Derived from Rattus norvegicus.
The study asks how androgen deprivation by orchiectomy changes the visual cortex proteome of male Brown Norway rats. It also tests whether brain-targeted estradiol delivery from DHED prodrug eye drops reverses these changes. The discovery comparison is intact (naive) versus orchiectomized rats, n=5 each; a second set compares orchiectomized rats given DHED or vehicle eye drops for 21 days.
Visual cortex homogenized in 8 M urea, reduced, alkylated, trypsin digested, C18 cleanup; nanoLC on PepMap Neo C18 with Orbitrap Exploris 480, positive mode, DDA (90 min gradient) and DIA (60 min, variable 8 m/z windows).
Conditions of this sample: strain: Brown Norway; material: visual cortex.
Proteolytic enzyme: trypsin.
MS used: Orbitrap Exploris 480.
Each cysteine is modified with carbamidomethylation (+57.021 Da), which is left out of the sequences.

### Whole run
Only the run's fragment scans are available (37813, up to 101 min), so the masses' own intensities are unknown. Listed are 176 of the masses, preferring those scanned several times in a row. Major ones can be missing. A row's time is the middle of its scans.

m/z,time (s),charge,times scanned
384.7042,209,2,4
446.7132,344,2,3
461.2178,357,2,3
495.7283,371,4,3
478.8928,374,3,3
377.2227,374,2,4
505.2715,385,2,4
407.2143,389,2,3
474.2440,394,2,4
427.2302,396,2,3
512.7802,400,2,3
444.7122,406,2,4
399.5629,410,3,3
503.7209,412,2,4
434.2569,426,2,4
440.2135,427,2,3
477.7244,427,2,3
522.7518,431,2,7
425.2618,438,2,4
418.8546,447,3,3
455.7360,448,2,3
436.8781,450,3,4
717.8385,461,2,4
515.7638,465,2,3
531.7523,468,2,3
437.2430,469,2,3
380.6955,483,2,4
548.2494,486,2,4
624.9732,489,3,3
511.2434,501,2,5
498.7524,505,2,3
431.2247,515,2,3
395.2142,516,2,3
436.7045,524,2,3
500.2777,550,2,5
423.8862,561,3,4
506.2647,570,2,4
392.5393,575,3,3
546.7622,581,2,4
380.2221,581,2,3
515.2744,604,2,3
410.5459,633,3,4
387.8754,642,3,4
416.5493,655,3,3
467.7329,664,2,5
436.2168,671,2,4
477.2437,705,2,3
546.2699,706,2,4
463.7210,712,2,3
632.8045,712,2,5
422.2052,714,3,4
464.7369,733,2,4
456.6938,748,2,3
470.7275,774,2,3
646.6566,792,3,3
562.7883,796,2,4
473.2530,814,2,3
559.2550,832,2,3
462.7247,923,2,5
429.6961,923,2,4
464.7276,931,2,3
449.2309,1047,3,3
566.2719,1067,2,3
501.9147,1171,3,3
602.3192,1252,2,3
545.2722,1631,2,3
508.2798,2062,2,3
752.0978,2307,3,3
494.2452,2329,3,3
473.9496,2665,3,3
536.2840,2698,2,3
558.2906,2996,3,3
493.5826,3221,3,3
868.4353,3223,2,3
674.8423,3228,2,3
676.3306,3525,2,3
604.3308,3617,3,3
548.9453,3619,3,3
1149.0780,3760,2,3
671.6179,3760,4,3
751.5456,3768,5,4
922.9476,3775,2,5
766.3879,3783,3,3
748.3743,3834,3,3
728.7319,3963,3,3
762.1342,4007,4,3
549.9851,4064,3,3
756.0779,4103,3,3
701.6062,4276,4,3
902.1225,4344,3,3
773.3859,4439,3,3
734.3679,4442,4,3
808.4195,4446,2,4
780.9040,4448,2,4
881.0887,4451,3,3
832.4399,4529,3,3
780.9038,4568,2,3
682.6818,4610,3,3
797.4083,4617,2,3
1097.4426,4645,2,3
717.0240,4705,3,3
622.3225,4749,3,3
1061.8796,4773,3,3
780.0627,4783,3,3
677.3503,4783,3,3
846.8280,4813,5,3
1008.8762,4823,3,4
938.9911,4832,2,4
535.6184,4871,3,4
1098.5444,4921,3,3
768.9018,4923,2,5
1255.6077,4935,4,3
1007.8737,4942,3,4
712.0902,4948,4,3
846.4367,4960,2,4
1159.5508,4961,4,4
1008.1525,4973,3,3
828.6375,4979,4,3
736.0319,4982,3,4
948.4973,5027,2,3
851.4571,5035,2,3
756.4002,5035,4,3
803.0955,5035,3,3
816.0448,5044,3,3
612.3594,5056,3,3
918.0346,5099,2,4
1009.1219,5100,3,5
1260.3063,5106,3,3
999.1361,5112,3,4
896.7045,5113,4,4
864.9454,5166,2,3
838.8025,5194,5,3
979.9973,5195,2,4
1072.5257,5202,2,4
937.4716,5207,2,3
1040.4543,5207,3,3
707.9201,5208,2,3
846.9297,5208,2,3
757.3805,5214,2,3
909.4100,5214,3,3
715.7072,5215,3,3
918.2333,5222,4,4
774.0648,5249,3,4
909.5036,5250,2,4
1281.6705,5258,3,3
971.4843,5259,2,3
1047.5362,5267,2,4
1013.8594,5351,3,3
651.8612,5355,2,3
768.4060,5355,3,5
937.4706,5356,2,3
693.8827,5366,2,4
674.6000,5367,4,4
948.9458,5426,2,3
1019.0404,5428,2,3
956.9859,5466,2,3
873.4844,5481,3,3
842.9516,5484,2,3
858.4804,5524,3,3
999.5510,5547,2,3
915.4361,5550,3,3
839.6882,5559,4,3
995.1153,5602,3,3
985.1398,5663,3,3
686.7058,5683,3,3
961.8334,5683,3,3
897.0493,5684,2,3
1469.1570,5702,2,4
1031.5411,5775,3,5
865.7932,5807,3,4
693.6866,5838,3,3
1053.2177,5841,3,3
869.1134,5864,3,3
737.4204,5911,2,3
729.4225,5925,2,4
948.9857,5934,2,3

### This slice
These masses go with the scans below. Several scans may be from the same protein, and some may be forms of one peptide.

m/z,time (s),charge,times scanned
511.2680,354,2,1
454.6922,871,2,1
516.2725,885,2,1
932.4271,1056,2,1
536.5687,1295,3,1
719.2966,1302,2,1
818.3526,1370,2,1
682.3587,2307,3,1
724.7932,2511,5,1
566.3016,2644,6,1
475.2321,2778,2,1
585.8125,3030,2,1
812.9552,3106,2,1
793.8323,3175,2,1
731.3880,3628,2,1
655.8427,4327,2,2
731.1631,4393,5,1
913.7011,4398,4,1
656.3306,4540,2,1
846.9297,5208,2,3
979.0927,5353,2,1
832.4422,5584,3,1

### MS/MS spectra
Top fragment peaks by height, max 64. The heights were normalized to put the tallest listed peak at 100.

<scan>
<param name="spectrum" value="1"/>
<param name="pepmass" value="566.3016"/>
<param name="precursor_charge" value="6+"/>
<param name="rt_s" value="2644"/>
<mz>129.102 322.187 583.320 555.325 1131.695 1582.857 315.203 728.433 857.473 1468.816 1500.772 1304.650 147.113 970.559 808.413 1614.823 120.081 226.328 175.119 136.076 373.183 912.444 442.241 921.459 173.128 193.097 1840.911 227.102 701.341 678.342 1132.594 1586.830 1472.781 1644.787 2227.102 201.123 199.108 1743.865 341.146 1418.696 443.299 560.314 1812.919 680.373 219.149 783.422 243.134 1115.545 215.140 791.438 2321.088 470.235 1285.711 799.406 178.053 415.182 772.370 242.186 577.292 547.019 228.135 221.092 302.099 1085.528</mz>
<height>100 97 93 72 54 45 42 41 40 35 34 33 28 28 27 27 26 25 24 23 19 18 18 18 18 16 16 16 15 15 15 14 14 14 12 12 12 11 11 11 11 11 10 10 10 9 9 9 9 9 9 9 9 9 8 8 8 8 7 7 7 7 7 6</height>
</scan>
Peptide call: TDRPLPENPYHSRPRPEPSPVIEGDLKPAK (strong, 90%)
Source protein: NADH dehydrogenase [ubiquinone] 1 alpha subcomplex subunit 8 (Ndufa8, F7EXQ7)
Explained peaks: y1-H2O (129.102) | immonium Y (136.076) | y1 (147.113) | y2-NH3 (201.123) | EGD internal (302.099) | y3 (315.203) | PEN internal (341.146) | b3 (373.183) | IEGD internal (415.182) | a4 (442.241) | y4 (443.299) | b4 (470.235) | a5 (555.325) | b5 (583.320) | b6 (680.373) | y7 (728.433) | b21 3+ (808.413) | y8 (857.473) | y9 (970.559) | b29-H2O 2+ (1614.823) | b19 (2227.102)

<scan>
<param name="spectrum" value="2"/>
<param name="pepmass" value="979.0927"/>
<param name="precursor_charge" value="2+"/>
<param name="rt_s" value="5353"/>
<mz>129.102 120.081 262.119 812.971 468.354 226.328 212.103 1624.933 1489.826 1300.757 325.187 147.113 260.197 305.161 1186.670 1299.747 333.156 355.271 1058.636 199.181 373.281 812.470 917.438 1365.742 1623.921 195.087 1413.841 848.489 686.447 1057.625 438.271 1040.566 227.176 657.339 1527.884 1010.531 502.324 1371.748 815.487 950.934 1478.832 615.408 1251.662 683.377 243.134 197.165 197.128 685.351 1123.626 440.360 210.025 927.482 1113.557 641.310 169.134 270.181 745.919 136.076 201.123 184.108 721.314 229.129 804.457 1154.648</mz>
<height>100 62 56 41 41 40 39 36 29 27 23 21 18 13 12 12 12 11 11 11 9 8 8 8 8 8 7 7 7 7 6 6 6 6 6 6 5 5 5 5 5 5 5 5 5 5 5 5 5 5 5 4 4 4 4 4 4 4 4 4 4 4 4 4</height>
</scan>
Peptide call: LLKIPVDTYNNILTVLK (strong, 90%)
Source protein: Vacuolar protein sorting-associated protein 35 (Vps35, A0A8I6AI89)
Explained peaks: y1-H2O (129.102) | immonium Y (136.076) | y1 (147.113) | a2 (199.181) | b2 (227.176) | y2 (260.197) | b3 (355.271) | a4 (440.360) | b4 (468.354) | y13 (1489.826)

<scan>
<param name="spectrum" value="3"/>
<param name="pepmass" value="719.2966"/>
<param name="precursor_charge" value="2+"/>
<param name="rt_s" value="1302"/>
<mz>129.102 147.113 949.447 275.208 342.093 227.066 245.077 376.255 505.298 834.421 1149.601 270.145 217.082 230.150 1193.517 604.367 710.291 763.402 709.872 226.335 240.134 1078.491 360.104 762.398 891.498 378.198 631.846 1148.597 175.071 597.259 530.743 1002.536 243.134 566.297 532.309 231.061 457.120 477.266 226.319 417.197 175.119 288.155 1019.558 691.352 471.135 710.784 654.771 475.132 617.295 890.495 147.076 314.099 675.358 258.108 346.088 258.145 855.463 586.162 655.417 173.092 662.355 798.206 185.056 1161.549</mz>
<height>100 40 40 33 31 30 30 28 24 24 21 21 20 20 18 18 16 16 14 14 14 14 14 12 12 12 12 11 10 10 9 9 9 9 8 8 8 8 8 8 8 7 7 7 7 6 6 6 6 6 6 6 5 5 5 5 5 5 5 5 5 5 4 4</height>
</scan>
Peptide call: EDDEDDDVETKK (very strong, 99%)
Source protein: Prothymosin alpha (Ptma, P06302)
Explained peaks: y1-H2O (129.102) | y1 (147.113) | a2 (217.082) | b2-H2O (227.066) | TK internal (230.150) | DD internal (231.061) | b2 (245.077) | y2 (275.208) | b3-H2O (342.093) | DDD internal (346.088) | b3 (360.104) | y3 (376.255) | b4-H2O (471.135) | DDED internal (475.132) | y4 (505.298) | y9-H2O 2+ (530.743) | b5-H2O (586.162) | y10 2+ (597.259) | y5 (604.367) | y11 2+ (654.771) | p-H2O 2+ (710.291) | p-NH3 2+ (710.784) | y7 (834.421) | y8 (949.447) | y9 (1078.491) | y10 (1193.517)

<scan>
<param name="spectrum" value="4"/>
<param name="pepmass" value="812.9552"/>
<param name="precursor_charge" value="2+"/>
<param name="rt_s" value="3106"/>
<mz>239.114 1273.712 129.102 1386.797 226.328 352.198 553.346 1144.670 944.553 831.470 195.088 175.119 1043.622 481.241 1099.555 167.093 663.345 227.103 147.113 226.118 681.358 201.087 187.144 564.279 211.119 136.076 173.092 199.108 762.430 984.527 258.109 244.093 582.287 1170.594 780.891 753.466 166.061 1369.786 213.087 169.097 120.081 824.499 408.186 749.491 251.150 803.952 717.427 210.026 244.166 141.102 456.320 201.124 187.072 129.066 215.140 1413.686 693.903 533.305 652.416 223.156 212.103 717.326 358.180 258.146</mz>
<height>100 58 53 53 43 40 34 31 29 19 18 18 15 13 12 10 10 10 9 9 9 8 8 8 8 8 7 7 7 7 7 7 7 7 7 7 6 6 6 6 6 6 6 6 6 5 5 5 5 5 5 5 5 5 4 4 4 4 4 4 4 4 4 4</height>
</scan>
Peptide call: THIETVINALKTER (very strong, 99%)
Source protein: AP-2 complex subunit alpha-2 (Ap2a2, P18484)
Explained peaks: y1 (175.119) | TV internal (201.124) | a2 (211.119) | HI-CO internal (223.156) | b2 (239.114) | HI internal (251.150) | b3 (352.198) | b4 (481.241) | y4 (533.305) | b5-H2O (564.279) | b5 (582.287) | b6-H2O (663.345) | b6 (681.358) | y12 2+ (693.903) | y6 (717.427) | y13 2+ (762.430) | p-H2O 2+ (803.952) | y7 (831.470) | y8 (944.553) | y9 (1043.622) | y10 (1144.670) | y11 (1273.712) | y12 (1386.797)

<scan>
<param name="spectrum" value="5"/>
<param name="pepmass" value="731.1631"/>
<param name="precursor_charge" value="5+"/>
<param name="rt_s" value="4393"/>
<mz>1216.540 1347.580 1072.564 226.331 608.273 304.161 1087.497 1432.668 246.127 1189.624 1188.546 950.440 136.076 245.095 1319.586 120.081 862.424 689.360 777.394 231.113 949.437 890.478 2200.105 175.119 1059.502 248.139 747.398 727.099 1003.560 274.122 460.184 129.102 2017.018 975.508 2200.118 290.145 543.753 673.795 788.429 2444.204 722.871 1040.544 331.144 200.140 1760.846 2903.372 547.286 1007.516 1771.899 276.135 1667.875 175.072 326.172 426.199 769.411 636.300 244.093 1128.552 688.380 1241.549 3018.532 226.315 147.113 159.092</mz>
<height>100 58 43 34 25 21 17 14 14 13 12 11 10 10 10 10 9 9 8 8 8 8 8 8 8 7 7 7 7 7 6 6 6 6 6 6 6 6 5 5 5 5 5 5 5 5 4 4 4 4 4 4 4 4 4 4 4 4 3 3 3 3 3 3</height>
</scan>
Peptide call: GGENIYPAELEDFFHKHPQVQEAQVVGVKDDR (weak, 60%)
Source protein: Medium-chain acyl-CoA ligase ACSF2, mitochondrial (Acsf2, Q499N5), if the peptide is right
Explained peaks: immonium F (120.081) | immonium Y (136.076) | y1 (175.119) | b3 (244.093) | y2 (290.145) | y6 (689.360) | y14-NH3 2+ (777.394) | y7 (788.429) | b25 2+ (1432.668) | y15 (1667.875) | y30-NH3 2+ (1760.846) | y19-NH3 (2200.118) | y26 (3018.532)
Likely interfering peptide: QFDSPM[Oxidation]PSPFHGGSFTLPLDTVKDER, charge 4, m/z 731.10; its peaks: b2 (276.135) | y2 (304.161) | y4 (547.286) | y6 (747.398) | y7 (862.424) | y8 (975.508) | y9 (1072.564) | y16 (1771.899) | y20 (2200.105) | y22 (2444.204)

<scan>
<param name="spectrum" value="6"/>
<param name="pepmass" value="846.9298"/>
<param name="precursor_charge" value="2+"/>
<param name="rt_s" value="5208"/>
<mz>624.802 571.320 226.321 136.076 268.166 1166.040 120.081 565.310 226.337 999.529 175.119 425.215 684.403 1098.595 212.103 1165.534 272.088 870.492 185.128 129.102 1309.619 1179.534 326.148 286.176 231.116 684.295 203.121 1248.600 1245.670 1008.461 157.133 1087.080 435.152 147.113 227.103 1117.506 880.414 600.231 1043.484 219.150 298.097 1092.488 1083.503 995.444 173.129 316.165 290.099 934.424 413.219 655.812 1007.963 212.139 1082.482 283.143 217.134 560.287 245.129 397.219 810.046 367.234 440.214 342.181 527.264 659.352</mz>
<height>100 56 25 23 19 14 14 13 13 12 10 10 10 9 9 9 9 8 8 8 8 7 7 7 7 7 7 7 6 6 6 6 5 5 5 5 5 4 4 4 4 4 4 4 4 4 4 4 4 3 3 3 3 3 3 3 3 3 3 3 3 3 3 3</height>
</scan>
Peptide call: unidentified
A peptide near this m/z would explain some peaks: GGPPFAFVEFEDPRDAEDAVYGR, charge 3, m/z 847.73; its peaks: y1 (175.119) | b3 (212.103) | b6 (527.264) | y5 (565.310) | y8 (880.414) | y9 (995.444) | y11 (1248.600)

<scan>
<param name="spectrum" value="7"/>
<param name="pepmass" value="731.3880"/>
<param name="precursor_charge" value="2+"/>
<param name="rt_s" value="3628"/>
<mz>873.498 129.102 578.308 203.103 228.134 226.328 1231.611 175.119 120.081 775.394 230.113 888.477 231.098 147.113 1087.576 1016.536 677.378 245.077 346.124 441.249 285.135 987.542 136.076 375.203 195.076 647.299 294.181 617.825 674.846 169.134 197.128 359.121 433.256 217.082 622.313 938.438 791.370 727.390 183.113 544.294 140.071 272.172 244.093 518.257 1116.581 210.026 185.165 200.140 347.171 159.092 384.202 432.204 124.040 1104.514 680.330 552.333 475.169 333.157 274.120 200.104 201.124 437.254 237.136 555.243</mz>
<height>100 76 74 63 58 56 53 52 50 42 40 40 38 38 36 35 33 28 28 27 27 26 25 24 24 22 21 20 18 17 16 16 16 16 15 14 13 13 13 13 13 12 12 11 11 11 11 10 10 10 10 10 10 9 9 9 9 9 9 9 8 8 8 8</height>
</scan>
Peptide call: LNFAQLKEEVDR (very strong, 99%)
Source protein: Medium-chain acyl-CoA ligase ACSF2, mitochondrial (Acsf2, Q499N5)
Explained peaks: immonium F (120.081) | y1 (175.119) | a2 (200.140) | b2 (228.134) | NFA internal (333.157) | FAQ internal (347.171) | b3 (375.203) | y4 (518.257) | y9 2+ (544.294) | b10-NH3 2+ (578.308) | y10 2+ (617.825) | y5 (647.299) | y11 2+ (674.846) | y6 (775.394) | y7 (888.477) | y8 (1016.536) | y9 (1087.576)

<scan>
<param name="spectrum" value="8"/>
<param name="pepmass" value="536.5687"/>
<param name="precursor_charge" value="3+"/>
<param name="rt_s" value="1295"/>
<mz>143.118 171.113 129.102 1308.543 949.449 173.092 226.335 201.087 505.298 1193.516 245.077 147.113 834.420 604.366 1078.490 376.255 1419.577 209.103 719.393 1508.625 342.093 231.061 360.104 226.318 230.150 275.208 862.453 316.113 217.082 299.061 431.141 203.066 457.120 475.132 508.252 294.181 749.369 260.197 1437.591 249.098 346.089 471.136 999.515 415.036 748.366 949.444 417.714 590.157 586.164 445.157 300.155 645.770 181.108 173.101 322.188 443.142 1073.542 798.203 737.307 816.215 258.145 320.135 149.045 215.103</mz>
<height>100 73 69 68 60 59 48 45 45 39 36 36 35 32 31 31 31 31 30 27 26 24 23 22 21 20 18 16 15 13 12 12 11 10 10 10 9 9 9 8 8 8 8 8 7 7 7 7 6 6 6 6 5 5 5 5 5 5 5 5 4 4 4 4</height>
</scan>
Relative to scan 3, the neutral mass is about 170.11 Da heavier. Recurring here: scan 3's y2, y3, y4, y5, y7, y8, y9 and y10.
Peptide call: VAEDDEDDDVETKK (very strong, 99%)
Source protein: Prothymosin alpha (Ptma, P06302)
Explained peaks: y1-H2O (129.102) | a2 (143.118) | y1 (147.113) | b2 (171.113) | AE-CO internal (173.092) | AE internal (201.087) | DD-CO internal (203.066) | DV internal (215.103) | ED-CO internal (217.082) | TK internal (230.150) | DD internal (231.061) | ED internal (245.077) | y2 (275.208) | b3 (300.155) | AED internal (316.113) | EDD-H2O internal (342.093) | DDD internal (346.089) | EDD internal (360.104) | y3 (376.255) | y7 2+ (417.714) | AEDD internal (431.141) | DDDV internal (445.157) | DDED internal (475.132) | y4 (505.298) | y5 (604.366) | y11-H2O 2+ (645.770) | y6 (719.393) | y7 (834.420) | y8 (949.449) | y9 (1078.490) | y10 (1193.516) | y11 (1308.543) | y12-H2O (1419.577) | y12 (1437.591) | y13 (1508.625)

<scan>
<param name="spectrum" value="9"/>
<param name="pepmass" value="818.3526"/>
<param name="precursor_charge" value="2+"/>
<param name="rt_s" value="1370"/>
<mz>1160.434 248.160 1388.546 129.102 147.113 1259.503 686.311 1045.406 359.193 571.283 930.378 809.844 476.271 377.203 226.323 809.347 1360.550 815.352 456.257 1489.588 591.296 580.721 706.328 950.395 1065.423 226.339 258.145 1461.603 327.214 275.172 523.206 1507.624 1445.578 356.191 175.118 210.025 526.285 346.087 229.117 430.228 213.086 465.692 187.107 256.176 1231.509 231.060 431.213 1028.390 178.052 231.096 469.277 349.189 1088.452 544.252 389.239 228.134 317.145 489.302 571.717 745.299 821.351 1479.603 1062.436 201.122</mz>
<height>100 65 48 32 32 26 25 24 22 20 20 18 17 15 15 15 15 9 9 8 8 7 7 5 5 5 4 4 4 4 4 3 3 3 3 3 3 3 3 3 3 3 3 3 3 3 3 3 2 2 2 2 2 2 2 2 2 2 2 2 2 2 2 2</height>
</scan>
Peptide call: RVAEDDEDDDVETK (very strong, 99%)
Source protein: Prothymosin alpha (Ptma, P06302)
Explained peaks: y1-H2O (129.102) | y1 (147.113) | VE-CO internal (201.122) | ET-H2O internal (213.086) | VE internal (229.117) | DD internal (231.060) | ET internal (231.096) | y2 (248.160) | b2 (256.176) | b3 (327.214) | DDD internal (346.087) | y3-H2O (359.193) | y3 (377.203) | b4 (456.257) | b8 2+ (465.692) | y4 (476.271) | b9 2+ (523.206) | b5 (571.283) | b10-H2O 2+ (571.717) | b10 2+ (580.721) | y5 (591.296) | b6 (686.311) | y6 (706.328) | b13 2+ (745.299) | p-H2O 2+ (809.347) | p-NH3 2+ (809.844) | b7 (815.352) | y7 (821.351) | b8 (930.378) | y8 (950.395) | b9-NH3 (1028.390) | b9 (1045.406) | y9 (1065.423) | b10 (1160.434) | a11 (1231.509) | b11 (1259.503) | a12 (1360.550) | b12 (1388.546) | a13 (1461.603) | y13 (1479.603) | b13 (1489.588)

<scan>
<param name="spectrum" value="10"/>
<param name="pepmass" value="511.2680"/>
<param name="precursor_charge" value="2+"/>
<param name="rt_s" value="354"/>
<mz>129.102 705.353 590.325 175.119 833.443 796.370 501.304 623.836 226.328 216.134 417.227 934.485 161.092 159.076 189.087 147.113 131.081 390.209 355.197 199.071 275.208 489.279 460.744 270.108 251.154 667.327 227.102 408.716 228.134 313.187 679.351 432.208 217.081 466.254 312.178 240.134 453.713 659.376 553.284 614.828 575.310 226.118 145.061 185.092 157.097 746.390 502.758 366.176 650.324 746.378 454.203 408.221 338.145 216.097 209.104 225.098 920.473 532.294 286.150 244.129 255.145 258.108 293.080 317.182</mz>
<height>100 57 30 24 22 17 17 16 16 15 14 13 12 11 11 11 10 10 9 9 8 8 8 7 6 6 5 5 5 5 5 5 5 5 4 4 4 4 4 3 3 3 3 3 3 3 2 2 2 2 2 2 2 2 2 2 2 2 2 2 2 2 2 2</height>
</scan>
Peptide call: TSKDTVSQR (very strong, 99%)
Source protein: AP-2 complex subunit alpha-2 (Ap2a2, P18484)
Explained peaks: a2 (161.092) | y1 (175.119) | b2 (189.087) | y2-NH3 (286.150) | b3 (317.182) | y3 (390.209) | y7-H2O 2+ (408.221) | y7-NH3 2+ (408.716) | y7 2+ (417.227) | b4 (432.208) | y8 2+ (460.744) | y4 (489.279) | p-NH3 2+ (502.758) | y5 (590.325) | y6 (705.353) | y7 (833.443) | y8 (920.473)

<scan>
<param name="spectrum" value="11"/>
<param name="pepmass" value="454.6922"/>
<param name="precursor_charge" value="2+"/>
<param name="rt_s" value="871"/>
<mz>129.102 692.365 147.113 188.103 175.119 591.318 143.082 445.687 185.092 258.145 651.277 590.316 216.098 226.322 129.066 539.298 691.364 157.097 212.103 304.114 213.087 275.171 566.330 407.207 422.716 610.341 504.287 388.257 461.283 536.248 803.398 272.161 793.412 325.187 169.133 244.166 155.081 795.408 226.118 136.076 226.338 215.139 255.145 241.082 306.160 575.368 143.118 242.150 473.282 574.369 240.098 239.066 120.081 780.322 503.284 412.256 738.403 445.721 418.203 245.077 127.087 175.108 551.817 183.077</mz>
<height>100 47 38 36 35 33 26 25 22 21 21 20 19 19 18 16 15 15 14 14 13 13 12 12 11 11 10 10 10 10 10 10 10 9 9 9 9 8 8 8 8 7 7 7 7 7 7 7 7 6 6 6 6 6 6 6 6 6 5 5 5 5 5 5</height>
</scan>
Peptide call: QEDETMR (strong, 90%)
Source protein: Actin-related protein 2/3 complex subunit 3 (Arpc3, A0A9K3Y7C4)
Explained peaks: y1 (175.119) | b2-H2O (240.098) | b2-NH3 (241.082) | y2 (306.160) | y3 (407.207) | p-H2O 2+ (445.687) | y4 (536.248) | y5 (651.277) | y6 (780.322)
Likely interfering peptide: NTTSDLQK, charge 2, m/z 453.73; its peaks: y1 (147.113) | b2 (216.098) | y2 (275.171) | y3 (388.257) | y4 (503.284) | y5 (590.316) | y6 (691.364)

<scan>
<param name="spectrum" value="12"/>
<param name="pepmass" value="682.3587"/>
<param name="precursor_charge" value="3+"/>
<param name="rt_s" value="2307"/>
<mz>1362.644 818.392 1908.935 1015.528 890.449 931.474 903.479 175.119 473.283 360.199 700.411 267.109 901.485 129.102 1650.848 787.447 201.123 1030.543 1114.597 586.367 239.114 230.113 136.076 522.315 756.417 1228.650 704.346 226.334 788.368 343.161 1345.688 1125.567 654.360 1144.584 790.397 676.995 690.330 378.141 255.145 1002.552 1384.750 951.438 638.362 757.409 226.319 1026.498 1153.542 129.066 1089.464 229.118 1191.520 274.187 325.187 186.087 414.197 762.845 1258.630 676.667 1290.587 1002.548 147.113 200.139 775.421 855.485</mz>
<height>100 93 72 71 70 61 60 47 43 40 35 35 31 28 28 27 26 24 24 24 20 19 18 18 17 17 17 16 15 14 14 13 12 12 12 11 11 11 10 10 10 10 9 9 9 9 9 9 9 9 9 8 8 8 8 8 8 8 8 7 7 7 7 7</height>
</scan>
Peptide call: GATLSHHNIVNNSNLIGQR (very strong, 99%)
Source protein: Medium-chain acyl-CoA ligase ACSF2, mitochondrial (Acsf2, Q499N5)
Explained peaks: b2 (129.066) | y1 (175.119) | GQ internal (186.087) | LS internal (201.123) | b3 (230.113) | b4-H2O (325.187) | y3 (360.199) | y4 (473.283) | y5 (586.367) | y6 (700.411) | b7 (704.346) | y7 (787.447) | a8 (790.397) | b8 (818.392) | y8 (901.485) | a9 (903.479) | b9 (931.474) | a10 (1002.548) | y9 (1015.528) | b10 (1030.543) | y10 (1114.597) | b11 (1144.584) | b12 (1258.630)
Likely interfering peptide: HEEHERPEFVAYPHLR, charge 3, m/z 682.67; its peaks: b2 (267.109) | y4 (522.315) | y6 (756.417) | y7 (855.485) | y8 (1002.552) | b9 (1191.520) | y10 (1228.650) | b10 (1290.587) | y11 (1384.750) | y13 (1650.848) | y15 (1908.935)

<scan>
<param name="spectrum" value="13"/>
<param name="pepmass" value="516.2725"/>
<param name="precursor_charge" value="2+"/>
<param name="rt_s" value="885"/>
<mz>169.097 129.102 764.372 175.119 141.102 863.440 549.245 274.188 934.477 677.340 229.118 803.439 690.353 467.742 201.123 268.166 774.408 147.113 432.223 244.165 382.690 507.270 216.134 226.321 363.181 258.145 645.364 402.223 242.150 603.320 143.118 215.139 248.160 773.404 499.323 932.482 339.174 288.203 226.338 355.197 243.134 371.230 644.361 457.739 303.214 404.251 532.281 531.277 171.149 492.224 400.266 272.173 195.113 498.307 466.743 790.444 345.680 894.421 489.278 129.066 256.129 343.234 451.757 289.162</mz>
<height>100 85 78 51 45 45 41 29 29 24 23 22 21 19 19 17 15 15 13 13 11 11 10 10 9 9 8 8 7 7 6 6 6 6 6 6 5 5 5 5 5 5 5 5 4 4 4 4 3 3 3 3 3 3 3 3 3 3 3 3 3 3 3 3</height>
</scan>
Peptide call: PAVSKGEGMR (strong, 90%)
Source protein: AP-2 complex subunit alpha-2 (Ap2a2, P18484)
Explained peaks: a2 (141.102) | b2 (169.097) | y1 (175.119) | SK internal (216.134) | b5 2+ (242.150) | AVS internal (258.145) | b3 (268.166) | y6 2+ (339.174) | b4 (355.197) | y3 (363.181) | y7 2+ (382.690) | y8 2+ (432.223) | y9 2+ (467.742) | y4 (492.224) | y5 (549.245) | y6 (677.340) | y7 (764.372) | y8 (863.440) | y9 (934.477)

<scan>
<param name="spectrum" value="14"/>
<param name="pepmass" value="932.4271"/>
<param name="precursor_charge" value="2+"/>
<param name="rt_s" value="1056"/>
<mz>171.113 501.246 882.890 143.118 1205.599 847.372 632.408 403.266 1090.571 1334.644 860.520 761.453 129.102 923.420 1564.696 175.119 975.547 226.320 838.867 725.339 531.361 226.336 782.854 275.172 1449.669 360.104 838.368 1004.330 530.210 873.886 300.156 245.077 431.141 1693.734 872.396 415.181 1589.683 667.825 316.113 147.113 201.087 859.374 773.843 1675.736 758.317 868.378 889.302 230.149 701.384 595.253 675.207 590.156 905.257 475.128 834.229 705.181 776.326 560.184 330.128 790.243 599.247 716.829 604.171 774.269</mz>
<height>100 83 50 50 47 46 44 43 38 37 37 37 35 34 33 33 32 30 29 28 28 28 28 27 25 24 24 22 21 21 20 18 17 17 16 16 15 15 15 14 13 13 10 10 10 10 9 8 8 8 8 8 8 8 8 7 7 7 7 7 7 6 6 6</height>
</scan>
Compared with scan 8, this peptide measures about 256.16 Da heavier. Shared peaks include that scan's b2, b3 and y1. Moved by the same mass: that scan's y2 to 531.361 (y4 here), y3 to 632.408 (y5 here), y4 to 761.453 (y6 here), y5 to 860.520 (y7 here), y6 to 975.547 (y8 here).
Peptide call: VAEDDEDDDVETKKQK (very strong, 99%)
Source protein: Prothymosin alpha (Ptma, P06302)
Explained peaks: y1-H2O (129.102) | a2 (143.118) | y1 (147.113) | b2 (171.113) | AE internal (201.087) | TK internal (230.149) | ED internal (245.077) | y2 (275.172) | b3 (300.156) | AED internal (316.113) | DDV internal (330.128) | EDD internal (360.104) | y3 (403.266) | b4 (415.181) | AEDD internal (431.141) | DDED internal (475.128) | b5 (530.210) | y4 (531.361) | y5 (632.408) | y11 2+ (667.825) | y12-NH3 2+ (716.829) | y12 2+ (725.339) | y6 (761.453) | y13-H2O 2+ (773.843) | y13 2+ (782.854) | y14-H2O 2+ (838.368) | y14-NH3 2+ (838.867) | y14 2+ (847.372) | b15 2+ (859.374) | y7 (860.520) | y15-H2O 2+ (873.886) | y15 2+ (882.890) | b8 (889.302) | p-H2O 2+ (923.420) | y8 (975.547) | b9 (1004.330) | y9 (1090.571) | y10 (1205.599) | y11 (1334.644) | y12 (1449.669) | y13 (1564.696) | b14 (1589.683) | y14-H2O (1675.736) | y14 (1693.734)

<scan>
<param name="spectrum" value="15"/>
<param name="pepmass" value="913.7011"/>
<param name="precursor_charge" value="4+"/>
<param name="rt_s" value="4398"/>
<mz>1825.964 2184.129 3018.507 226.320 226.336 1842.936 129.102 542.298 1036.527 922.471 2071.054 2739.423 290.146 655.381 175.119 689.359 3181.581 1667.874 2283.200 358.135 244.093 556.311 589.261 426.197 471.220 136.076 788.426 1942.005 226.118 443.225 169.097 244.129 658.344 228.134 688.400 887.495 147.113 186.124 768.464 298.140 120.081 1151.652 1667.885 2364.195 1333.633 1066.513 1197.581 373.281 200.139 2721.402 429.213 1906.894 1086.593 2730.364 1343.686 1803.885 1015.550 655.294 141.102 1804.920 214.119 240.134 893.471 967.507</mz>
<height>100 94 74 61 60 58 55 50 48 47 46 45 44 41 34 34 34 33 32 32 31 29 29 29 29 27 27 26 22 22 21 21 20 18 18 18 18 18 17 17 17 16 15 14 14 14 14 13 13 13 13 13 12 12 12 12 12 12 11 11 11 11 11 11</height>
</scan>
Peptide call: GGENIYPAELEDFFHKHPQVQEAQVVGVKDDR (very strong, 99%)
Source protein: Medium-chain acyl-CoA ligase ACSF2, mitochondrial (Acsf2, Q499N5)
Explained peaks: immonium F (120.081) | immonium Y (136.076) | y1 (175.119) | b3 (244.093) | y2 (290.146) | PAE internal (298.140) | b4 (358.135) | a5 (443.225) | b5 (471.220) | PAELED internal (655.294) | y6 (689.359) | y7 (788.426) | y8 (887.495) | y9 (1015.550) | y10 (1086.593) | y12 (1343.686) | y15 (1667.874) | y16 (1804.920) | y20 (2364.195) | y23 (2721.402) | y26 (3018.507) | y27 (3181.581)
Likely interfering peptide: NVDKVLEVPPIVYLRQEQEEEGR, charge 3, m/z 913.82; its peaks: b2 (214.119) | b5 (556.311) | y15 (1842.936) | y16 (1942.005) | y17 (2071.054) | y18 (2184.129) | y19 (2283.200)

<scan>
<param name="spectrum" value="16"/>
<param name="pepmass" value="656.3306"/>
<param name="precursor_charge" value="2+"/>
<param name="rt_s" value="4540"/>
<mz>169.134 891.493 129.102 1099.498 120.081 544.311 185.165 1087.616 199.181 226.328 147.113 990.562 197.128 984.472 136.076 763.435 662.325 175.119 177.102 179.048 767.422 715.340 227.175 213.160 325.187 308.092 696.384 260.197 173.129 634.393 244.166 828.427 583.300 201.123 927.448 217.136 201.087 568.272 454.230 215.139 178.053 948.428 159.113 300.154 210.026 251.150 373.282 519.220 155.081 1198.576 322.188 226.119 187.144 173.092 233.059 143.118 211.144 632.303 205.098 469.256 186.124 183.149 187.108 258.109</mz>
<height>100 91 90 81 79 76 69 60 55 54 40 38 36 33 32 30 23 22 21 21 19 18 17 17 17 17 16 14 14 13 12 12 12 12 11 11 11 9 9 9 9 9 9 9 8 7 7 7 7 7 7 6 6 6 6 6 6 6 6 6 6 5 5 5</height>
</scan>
Peptide call: LVN[Deamidated]GCALNFFR (very strong, 99%)
Source protein: NADH dehydrogenase [ubiquinone] 1 alpha subcomplex subunit 8 (Ndufa8, F7EXQ7)
Explained peaks: immonium F (120.081) | y1 (175.119) | a2 (185.165) | b2 (213.160) | y2 (322.188) | y3 (469.256) | y4 (583.300) | y5 (696.384) | y6 (767.422) | y7 (927.448) | y8 (984.472) | y9 (1099.498) | y10 (1198.576)

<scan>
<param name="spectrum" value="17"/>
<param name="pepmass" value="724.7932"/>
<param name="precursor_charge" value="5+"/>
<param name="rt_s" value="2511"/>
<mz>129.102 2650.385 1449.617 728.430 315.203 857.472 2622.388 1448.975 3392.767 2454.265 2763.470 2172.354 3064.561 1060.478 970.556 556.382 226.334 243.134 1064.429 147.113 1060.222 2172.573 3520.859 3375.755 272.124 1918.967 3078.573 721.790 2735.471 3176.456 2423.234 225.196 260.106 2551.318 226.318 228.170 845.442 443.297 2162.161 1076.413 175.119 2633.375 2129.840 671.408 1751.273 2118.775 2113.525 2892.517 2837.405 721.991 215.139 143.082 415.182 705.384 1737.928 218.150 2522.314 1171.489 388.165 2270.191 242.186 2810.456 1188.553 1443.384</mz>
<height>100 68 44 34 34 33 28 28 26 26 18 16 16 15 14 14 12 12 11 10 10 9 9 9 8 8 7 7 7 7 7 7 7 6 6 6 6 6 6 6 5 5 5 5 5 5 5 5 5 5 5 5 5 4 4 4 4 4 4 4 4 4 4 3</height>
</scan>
Compared with scan 1, the neutral mass is about 227.16 Da heavier. Shared peaks include scan 1's y1, y3, y4, y7, y8 and y9. Moved by the same mass: that scan's b19 to 2454.265 (b21 here).
Peptide call: VKTDRPLPENPYHSRPRPEPSPVIEGDLKPAK (strong, 90%)
Source protein: NADH dehydrogenase [ubiquinone] 1 alpha subcomplex subunit 8 (Ndufa8, F7EXQ7)
Explained peaks: y1-H2O (129.102) | y1 (147.113) | IE-CO internal (215.139) | y2 (218.150) | b2 (228.170) | LK internal (242.186) | IE internal (243.134) | y3 (315.203) | YHS internal (388.165) | IEGD internal (415.182) | y4 (443.297) | y5 (556.382) | y6 (671.408) | y7 (728.430) | y8 (857.472) | y9 (970.556) | b19 (2270.191) | b21 (2454.265) | b22 (2551.318) | a23 (2622.388) | b23-NH3 (2633.375) | b23 (2650.385) | a24 (2735.471) | b24 (2763.470) | y25 (2810.456) | b25 (2892.517) | b27 (3064.561) | y30-NH3 (3375.755) | y30 (3392.767) | y31 (3520.859)

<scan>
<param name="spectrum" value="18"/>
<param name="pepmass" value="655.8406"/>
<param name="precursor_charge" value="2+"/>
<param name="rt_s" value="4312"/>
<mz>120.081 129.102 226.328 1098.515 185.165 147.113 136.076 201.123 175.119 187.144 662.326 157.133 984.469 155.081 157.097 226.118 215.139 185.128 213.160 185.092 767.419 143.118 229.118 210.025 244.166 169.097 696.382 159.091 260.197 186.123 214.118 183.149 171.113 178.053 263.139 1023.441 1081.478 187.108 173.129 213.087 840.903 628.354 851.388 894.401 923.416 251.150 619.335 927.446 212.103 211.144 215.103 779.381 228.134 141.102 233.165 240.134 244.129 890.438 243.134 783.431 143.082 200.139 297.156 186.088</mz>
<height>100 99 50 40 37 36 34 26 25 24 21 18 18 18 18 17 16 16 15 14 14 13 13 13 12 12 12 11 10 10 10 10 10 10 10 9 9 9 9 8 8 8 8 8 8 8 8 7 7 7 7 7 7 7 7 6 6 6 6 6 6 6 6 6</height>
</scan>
Relative to scan 16, this peptide measures about 0.98 Da lighter. Shared peaks include that scan's b2, y1, y5, y6, y7 and y8. Shifted by that mass: that scan's y9 to 1098.515.
Peptide call: LVNGCALNFFR (strong, 90%)
Source protein: NADH dehydrogenase [ubiquinone] 1 alpha subcomplex subunit 8 (Ndufa8, F7EXQ7)
Explained peaks: immonium F (120.081) | y1 (175.119) | a2 (185.165) | b2 (213.160) | y5 (696.382) | y6 (767.419) | y7 (927.446) | y8 (984.469) | y9-NH3 (1081.478) | y9 (1098.515)

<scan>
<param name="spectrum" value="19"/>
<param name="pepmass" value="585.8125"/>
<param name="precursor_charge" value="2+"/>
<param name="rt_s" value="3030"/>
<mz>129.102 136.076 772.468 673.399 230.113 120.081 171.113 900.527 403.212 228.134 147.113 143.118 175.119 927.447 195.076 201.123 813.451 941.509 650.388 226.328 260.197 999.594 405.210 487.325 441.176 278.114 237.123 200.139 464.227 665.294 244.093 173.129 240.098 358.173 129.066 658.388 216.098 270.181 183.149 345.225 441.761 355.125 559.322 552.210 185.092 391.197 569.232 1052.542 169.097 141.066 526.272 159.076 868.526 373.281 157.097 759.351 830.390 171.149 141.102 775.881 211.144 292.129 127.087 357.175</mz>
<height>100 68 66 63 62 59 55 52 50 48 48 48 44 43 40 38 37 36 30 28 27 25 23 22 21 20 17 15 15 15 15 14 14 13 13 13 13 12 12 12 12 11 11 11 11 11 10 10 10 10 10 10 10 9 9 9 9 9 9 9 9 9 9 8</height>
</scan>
Peptide call: TQQYYNILK (very strong, 99%)
Source protein: Medium-chain acyl-CoA ligase ACSF2, mitochondrial (Acsf2, Q499N5)
Explained peaks: y1-H2O (129.102) | immonium Y (136.076) | y1 (147.113) | b2 (230.113) | y2 (260.197) | b3 (358.173) | y3 (373.281) | YNI internal (391.197) | YYN internal (441.176) | y4 (487.325) | QYYN internal (569.232) | y5 (650.388) | y6 (813.451) | y7 (941.509) | y8-NH3 (1052.542)
Likely interfering peptide: AVVQVSQIVAR, charge 2, m/z 585.35; its peaks: b2 (171.113) | y1 (175.119) | b3 (270.181) | y3 (345.225) | y6 (673.399) | y7 (772.468) | y8 (900.527) | y9 (999.594)

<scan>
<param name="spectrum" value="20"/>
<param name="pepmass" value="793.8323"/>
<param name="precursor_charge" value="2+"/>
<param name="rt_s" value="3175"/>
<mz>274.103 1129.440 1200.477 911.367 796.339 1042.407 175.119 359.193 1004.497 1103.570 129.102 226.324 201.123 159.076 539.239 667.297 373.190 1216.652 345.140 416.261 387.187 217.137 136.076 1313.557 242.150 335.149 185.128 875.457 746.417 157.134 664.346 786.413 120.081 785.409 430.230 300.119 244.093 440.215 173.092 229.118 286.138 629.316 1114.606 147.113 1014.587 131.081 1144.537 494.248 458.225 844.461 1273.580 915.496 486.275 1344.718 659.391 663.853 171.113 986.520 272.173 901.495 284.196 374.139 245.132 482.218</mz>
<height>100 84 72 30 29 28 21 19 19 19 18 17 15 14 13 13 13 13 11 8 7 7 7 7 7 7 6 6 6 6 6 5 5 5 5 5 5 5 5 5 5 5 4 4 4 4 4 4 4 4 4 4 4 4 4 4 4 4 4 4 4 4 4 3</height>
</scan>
Peptide call: TGDIASMDEQGFCR (very strong, 99%)
Source protein: Medium-chain acyl-CoA ligase ACSF2, mitochondrial (Acsf2, Q499N5)
Explained peaks: immonium F (120.081) | a2 (131.081) | IA-CO internal (157.134) | b2 (159.076) | y1 (175.119) | IA internal (185.128) | DI-CO internal (201.123) | DI internal (229.118) | b3 (274.103) | GDI internal (286.138) | y2 (335.149) | a4 (359.193) | b4 (387.187) | a5 (430.230) | b5-H2O (440.215) | b5 (458.225) | y3 (482.218) | y4 (539.239) | y5 (667.297) | y6 (796.339) | y7 (911.367) | y8 (1042.407) | y9 (1129.440) | y10 (1200.477) | y11 (1313.557)

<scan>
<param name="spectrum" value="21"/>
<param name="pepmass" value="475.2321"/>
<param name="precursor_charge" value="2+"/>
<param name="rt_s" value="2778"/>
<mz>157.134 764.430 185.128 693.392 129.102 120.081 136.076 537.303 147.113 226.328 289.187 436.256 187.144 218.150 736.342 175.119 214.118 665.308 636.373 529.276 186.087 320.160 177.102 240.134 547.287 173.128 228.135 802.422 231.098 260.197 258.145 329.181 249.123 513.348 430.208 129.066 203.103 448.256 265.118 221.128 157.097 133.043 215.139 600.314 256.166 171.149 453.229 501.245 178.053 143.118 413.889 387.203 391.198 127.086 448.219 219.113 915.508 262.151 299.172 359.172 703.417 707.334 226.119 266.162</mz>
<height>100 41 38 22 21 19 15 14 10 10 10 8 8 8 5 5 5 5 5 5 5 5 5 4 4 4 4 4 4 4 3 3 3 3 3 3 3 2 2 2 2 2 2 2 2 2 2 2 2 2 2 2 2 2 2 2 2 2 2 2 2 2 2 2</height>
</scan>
Peptide call: NVAPDMFR (strong, 90%)
Source protein: Peptidylglycine alpha-amidating monooxygenase (Pam, P14925)
Explained peaks: immonium F (120.081) | y1 (175.119) | b2 (214.118) | y3 (453.229) | y5 (665.308) | y6 (736.342)
Likely interfering peptide: ALAGVTFAAK, charge 2, m/z 474.78; its peaks: y1 (147.113) | b2 (185.128) | y2 (218.150) | b3 (256.166) | y3 (289.187) | y4 (436.256) | y5 (537.303) | y6 (636.373) | y7 (693.392) | y8 (764.430)

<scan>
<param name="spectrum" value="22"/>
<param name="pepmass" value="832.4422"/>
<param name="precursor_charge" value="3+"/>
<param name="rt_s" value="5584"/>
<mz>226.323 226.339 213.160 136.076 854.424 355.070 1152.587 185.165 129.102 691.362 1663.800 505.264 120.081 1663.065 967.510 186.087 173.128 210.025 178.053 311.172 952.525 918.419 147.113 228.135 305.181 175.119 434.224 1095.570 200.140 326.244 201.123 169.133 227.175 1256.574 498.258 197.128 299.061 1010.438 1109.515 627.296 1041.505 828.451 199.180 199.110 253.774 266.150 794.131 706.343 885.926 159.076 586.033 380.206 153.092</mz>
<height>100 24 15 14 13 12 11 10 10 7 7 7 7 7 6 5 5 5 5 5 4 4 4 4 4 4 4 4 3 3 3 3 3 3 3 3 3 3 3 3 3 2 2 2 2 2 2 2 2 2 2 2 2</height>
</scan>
Peptide call: no reliable match

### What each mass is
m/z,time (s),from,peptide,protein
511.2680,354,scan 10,TSKDTVSQR,Ap2a2
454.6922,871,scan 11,QEDETMR,Arpc3
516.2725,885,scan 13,PAVSKGEGMR,Ap2a2
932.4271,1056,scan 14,VAEDDEDDDVETKKQK,Ptma
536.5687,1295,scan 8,VAEDDEDDDVETKK,Ptma
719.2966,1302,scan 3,EDDEDDDVETKK,Ptma
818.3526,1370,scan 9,RVAEDDEDDDVETK,Ptma
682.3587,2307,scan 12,GATLSHHNIVNNSNLIGQR,Acsf2
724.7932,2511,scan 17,VKTDRPLPENPYHSRPRPEPSPVIEGDLKPAK,Ndufa8
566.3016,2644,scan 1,TDRPLPENPYHSRPRPEPSPVIEGDLKPAK,Ndufa8
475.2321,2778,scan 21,NVAPDMFR,Pam
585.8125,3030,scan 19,TQQYYNILK,Acsf2
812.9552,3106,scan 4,THIETVINALKTER,Ap2a2
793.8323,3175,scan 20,TGDIASMDEQGFCR,Acsf2
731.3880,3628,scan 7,LNFAQLKEEVDR,Acsf2
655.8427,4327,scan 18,LVNGCALNFFR,Ndufa8
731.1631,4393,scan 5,GGENIYPAELEDFFHKHPQVQEAQVVGVKDDR (uncertain),"Acsf2, if the peptide is right"
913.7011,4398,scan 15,GGENIYPAELEDFFHKHPQVQEAQVVGVKDDR,Acsf2
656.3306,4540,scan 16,LVN[Deamidated]GCALNFFR,Ndufa8
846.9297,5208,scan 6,unassigned,-
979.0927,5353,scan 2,LLKIPVDTYNNILTVLK,Vps35
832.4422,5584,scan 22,unassigned,-

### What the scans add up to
- Scans 1, 16, 17 and 18: 3 peptides of NADH dehydrogenase [ubiquinone] 1 alpha subcomplex subunit 8 (Ndufa8, F7EXQ7). These scans cover residues 113-123 and 182-213 of its 223 residues.
- Scans 3, 8, 9 and 14: 4 peptides of Prothymosin alpha (Ptma, P06302). These scans cover residues 90-106 of its 112 residues.
- Scans 4, 10 and 13: 3 peptides of AP-2 complex subunit alpha-2 (Ap2a2, P18484). These scans cover residues 2-11, 367-380 and 921-929 of its 938 residues.
- Scans 7, 12, 15, 19 and 20: 5 peptides of Medium-chain acyl-CoA ligase ACSF2, mitochondrial (Acsf2, Q499N5). These scans cover residues 100-111, 183-191, 272-290, 491-504 and 516-547 of its 615 residues. Scan 5 may belong here too.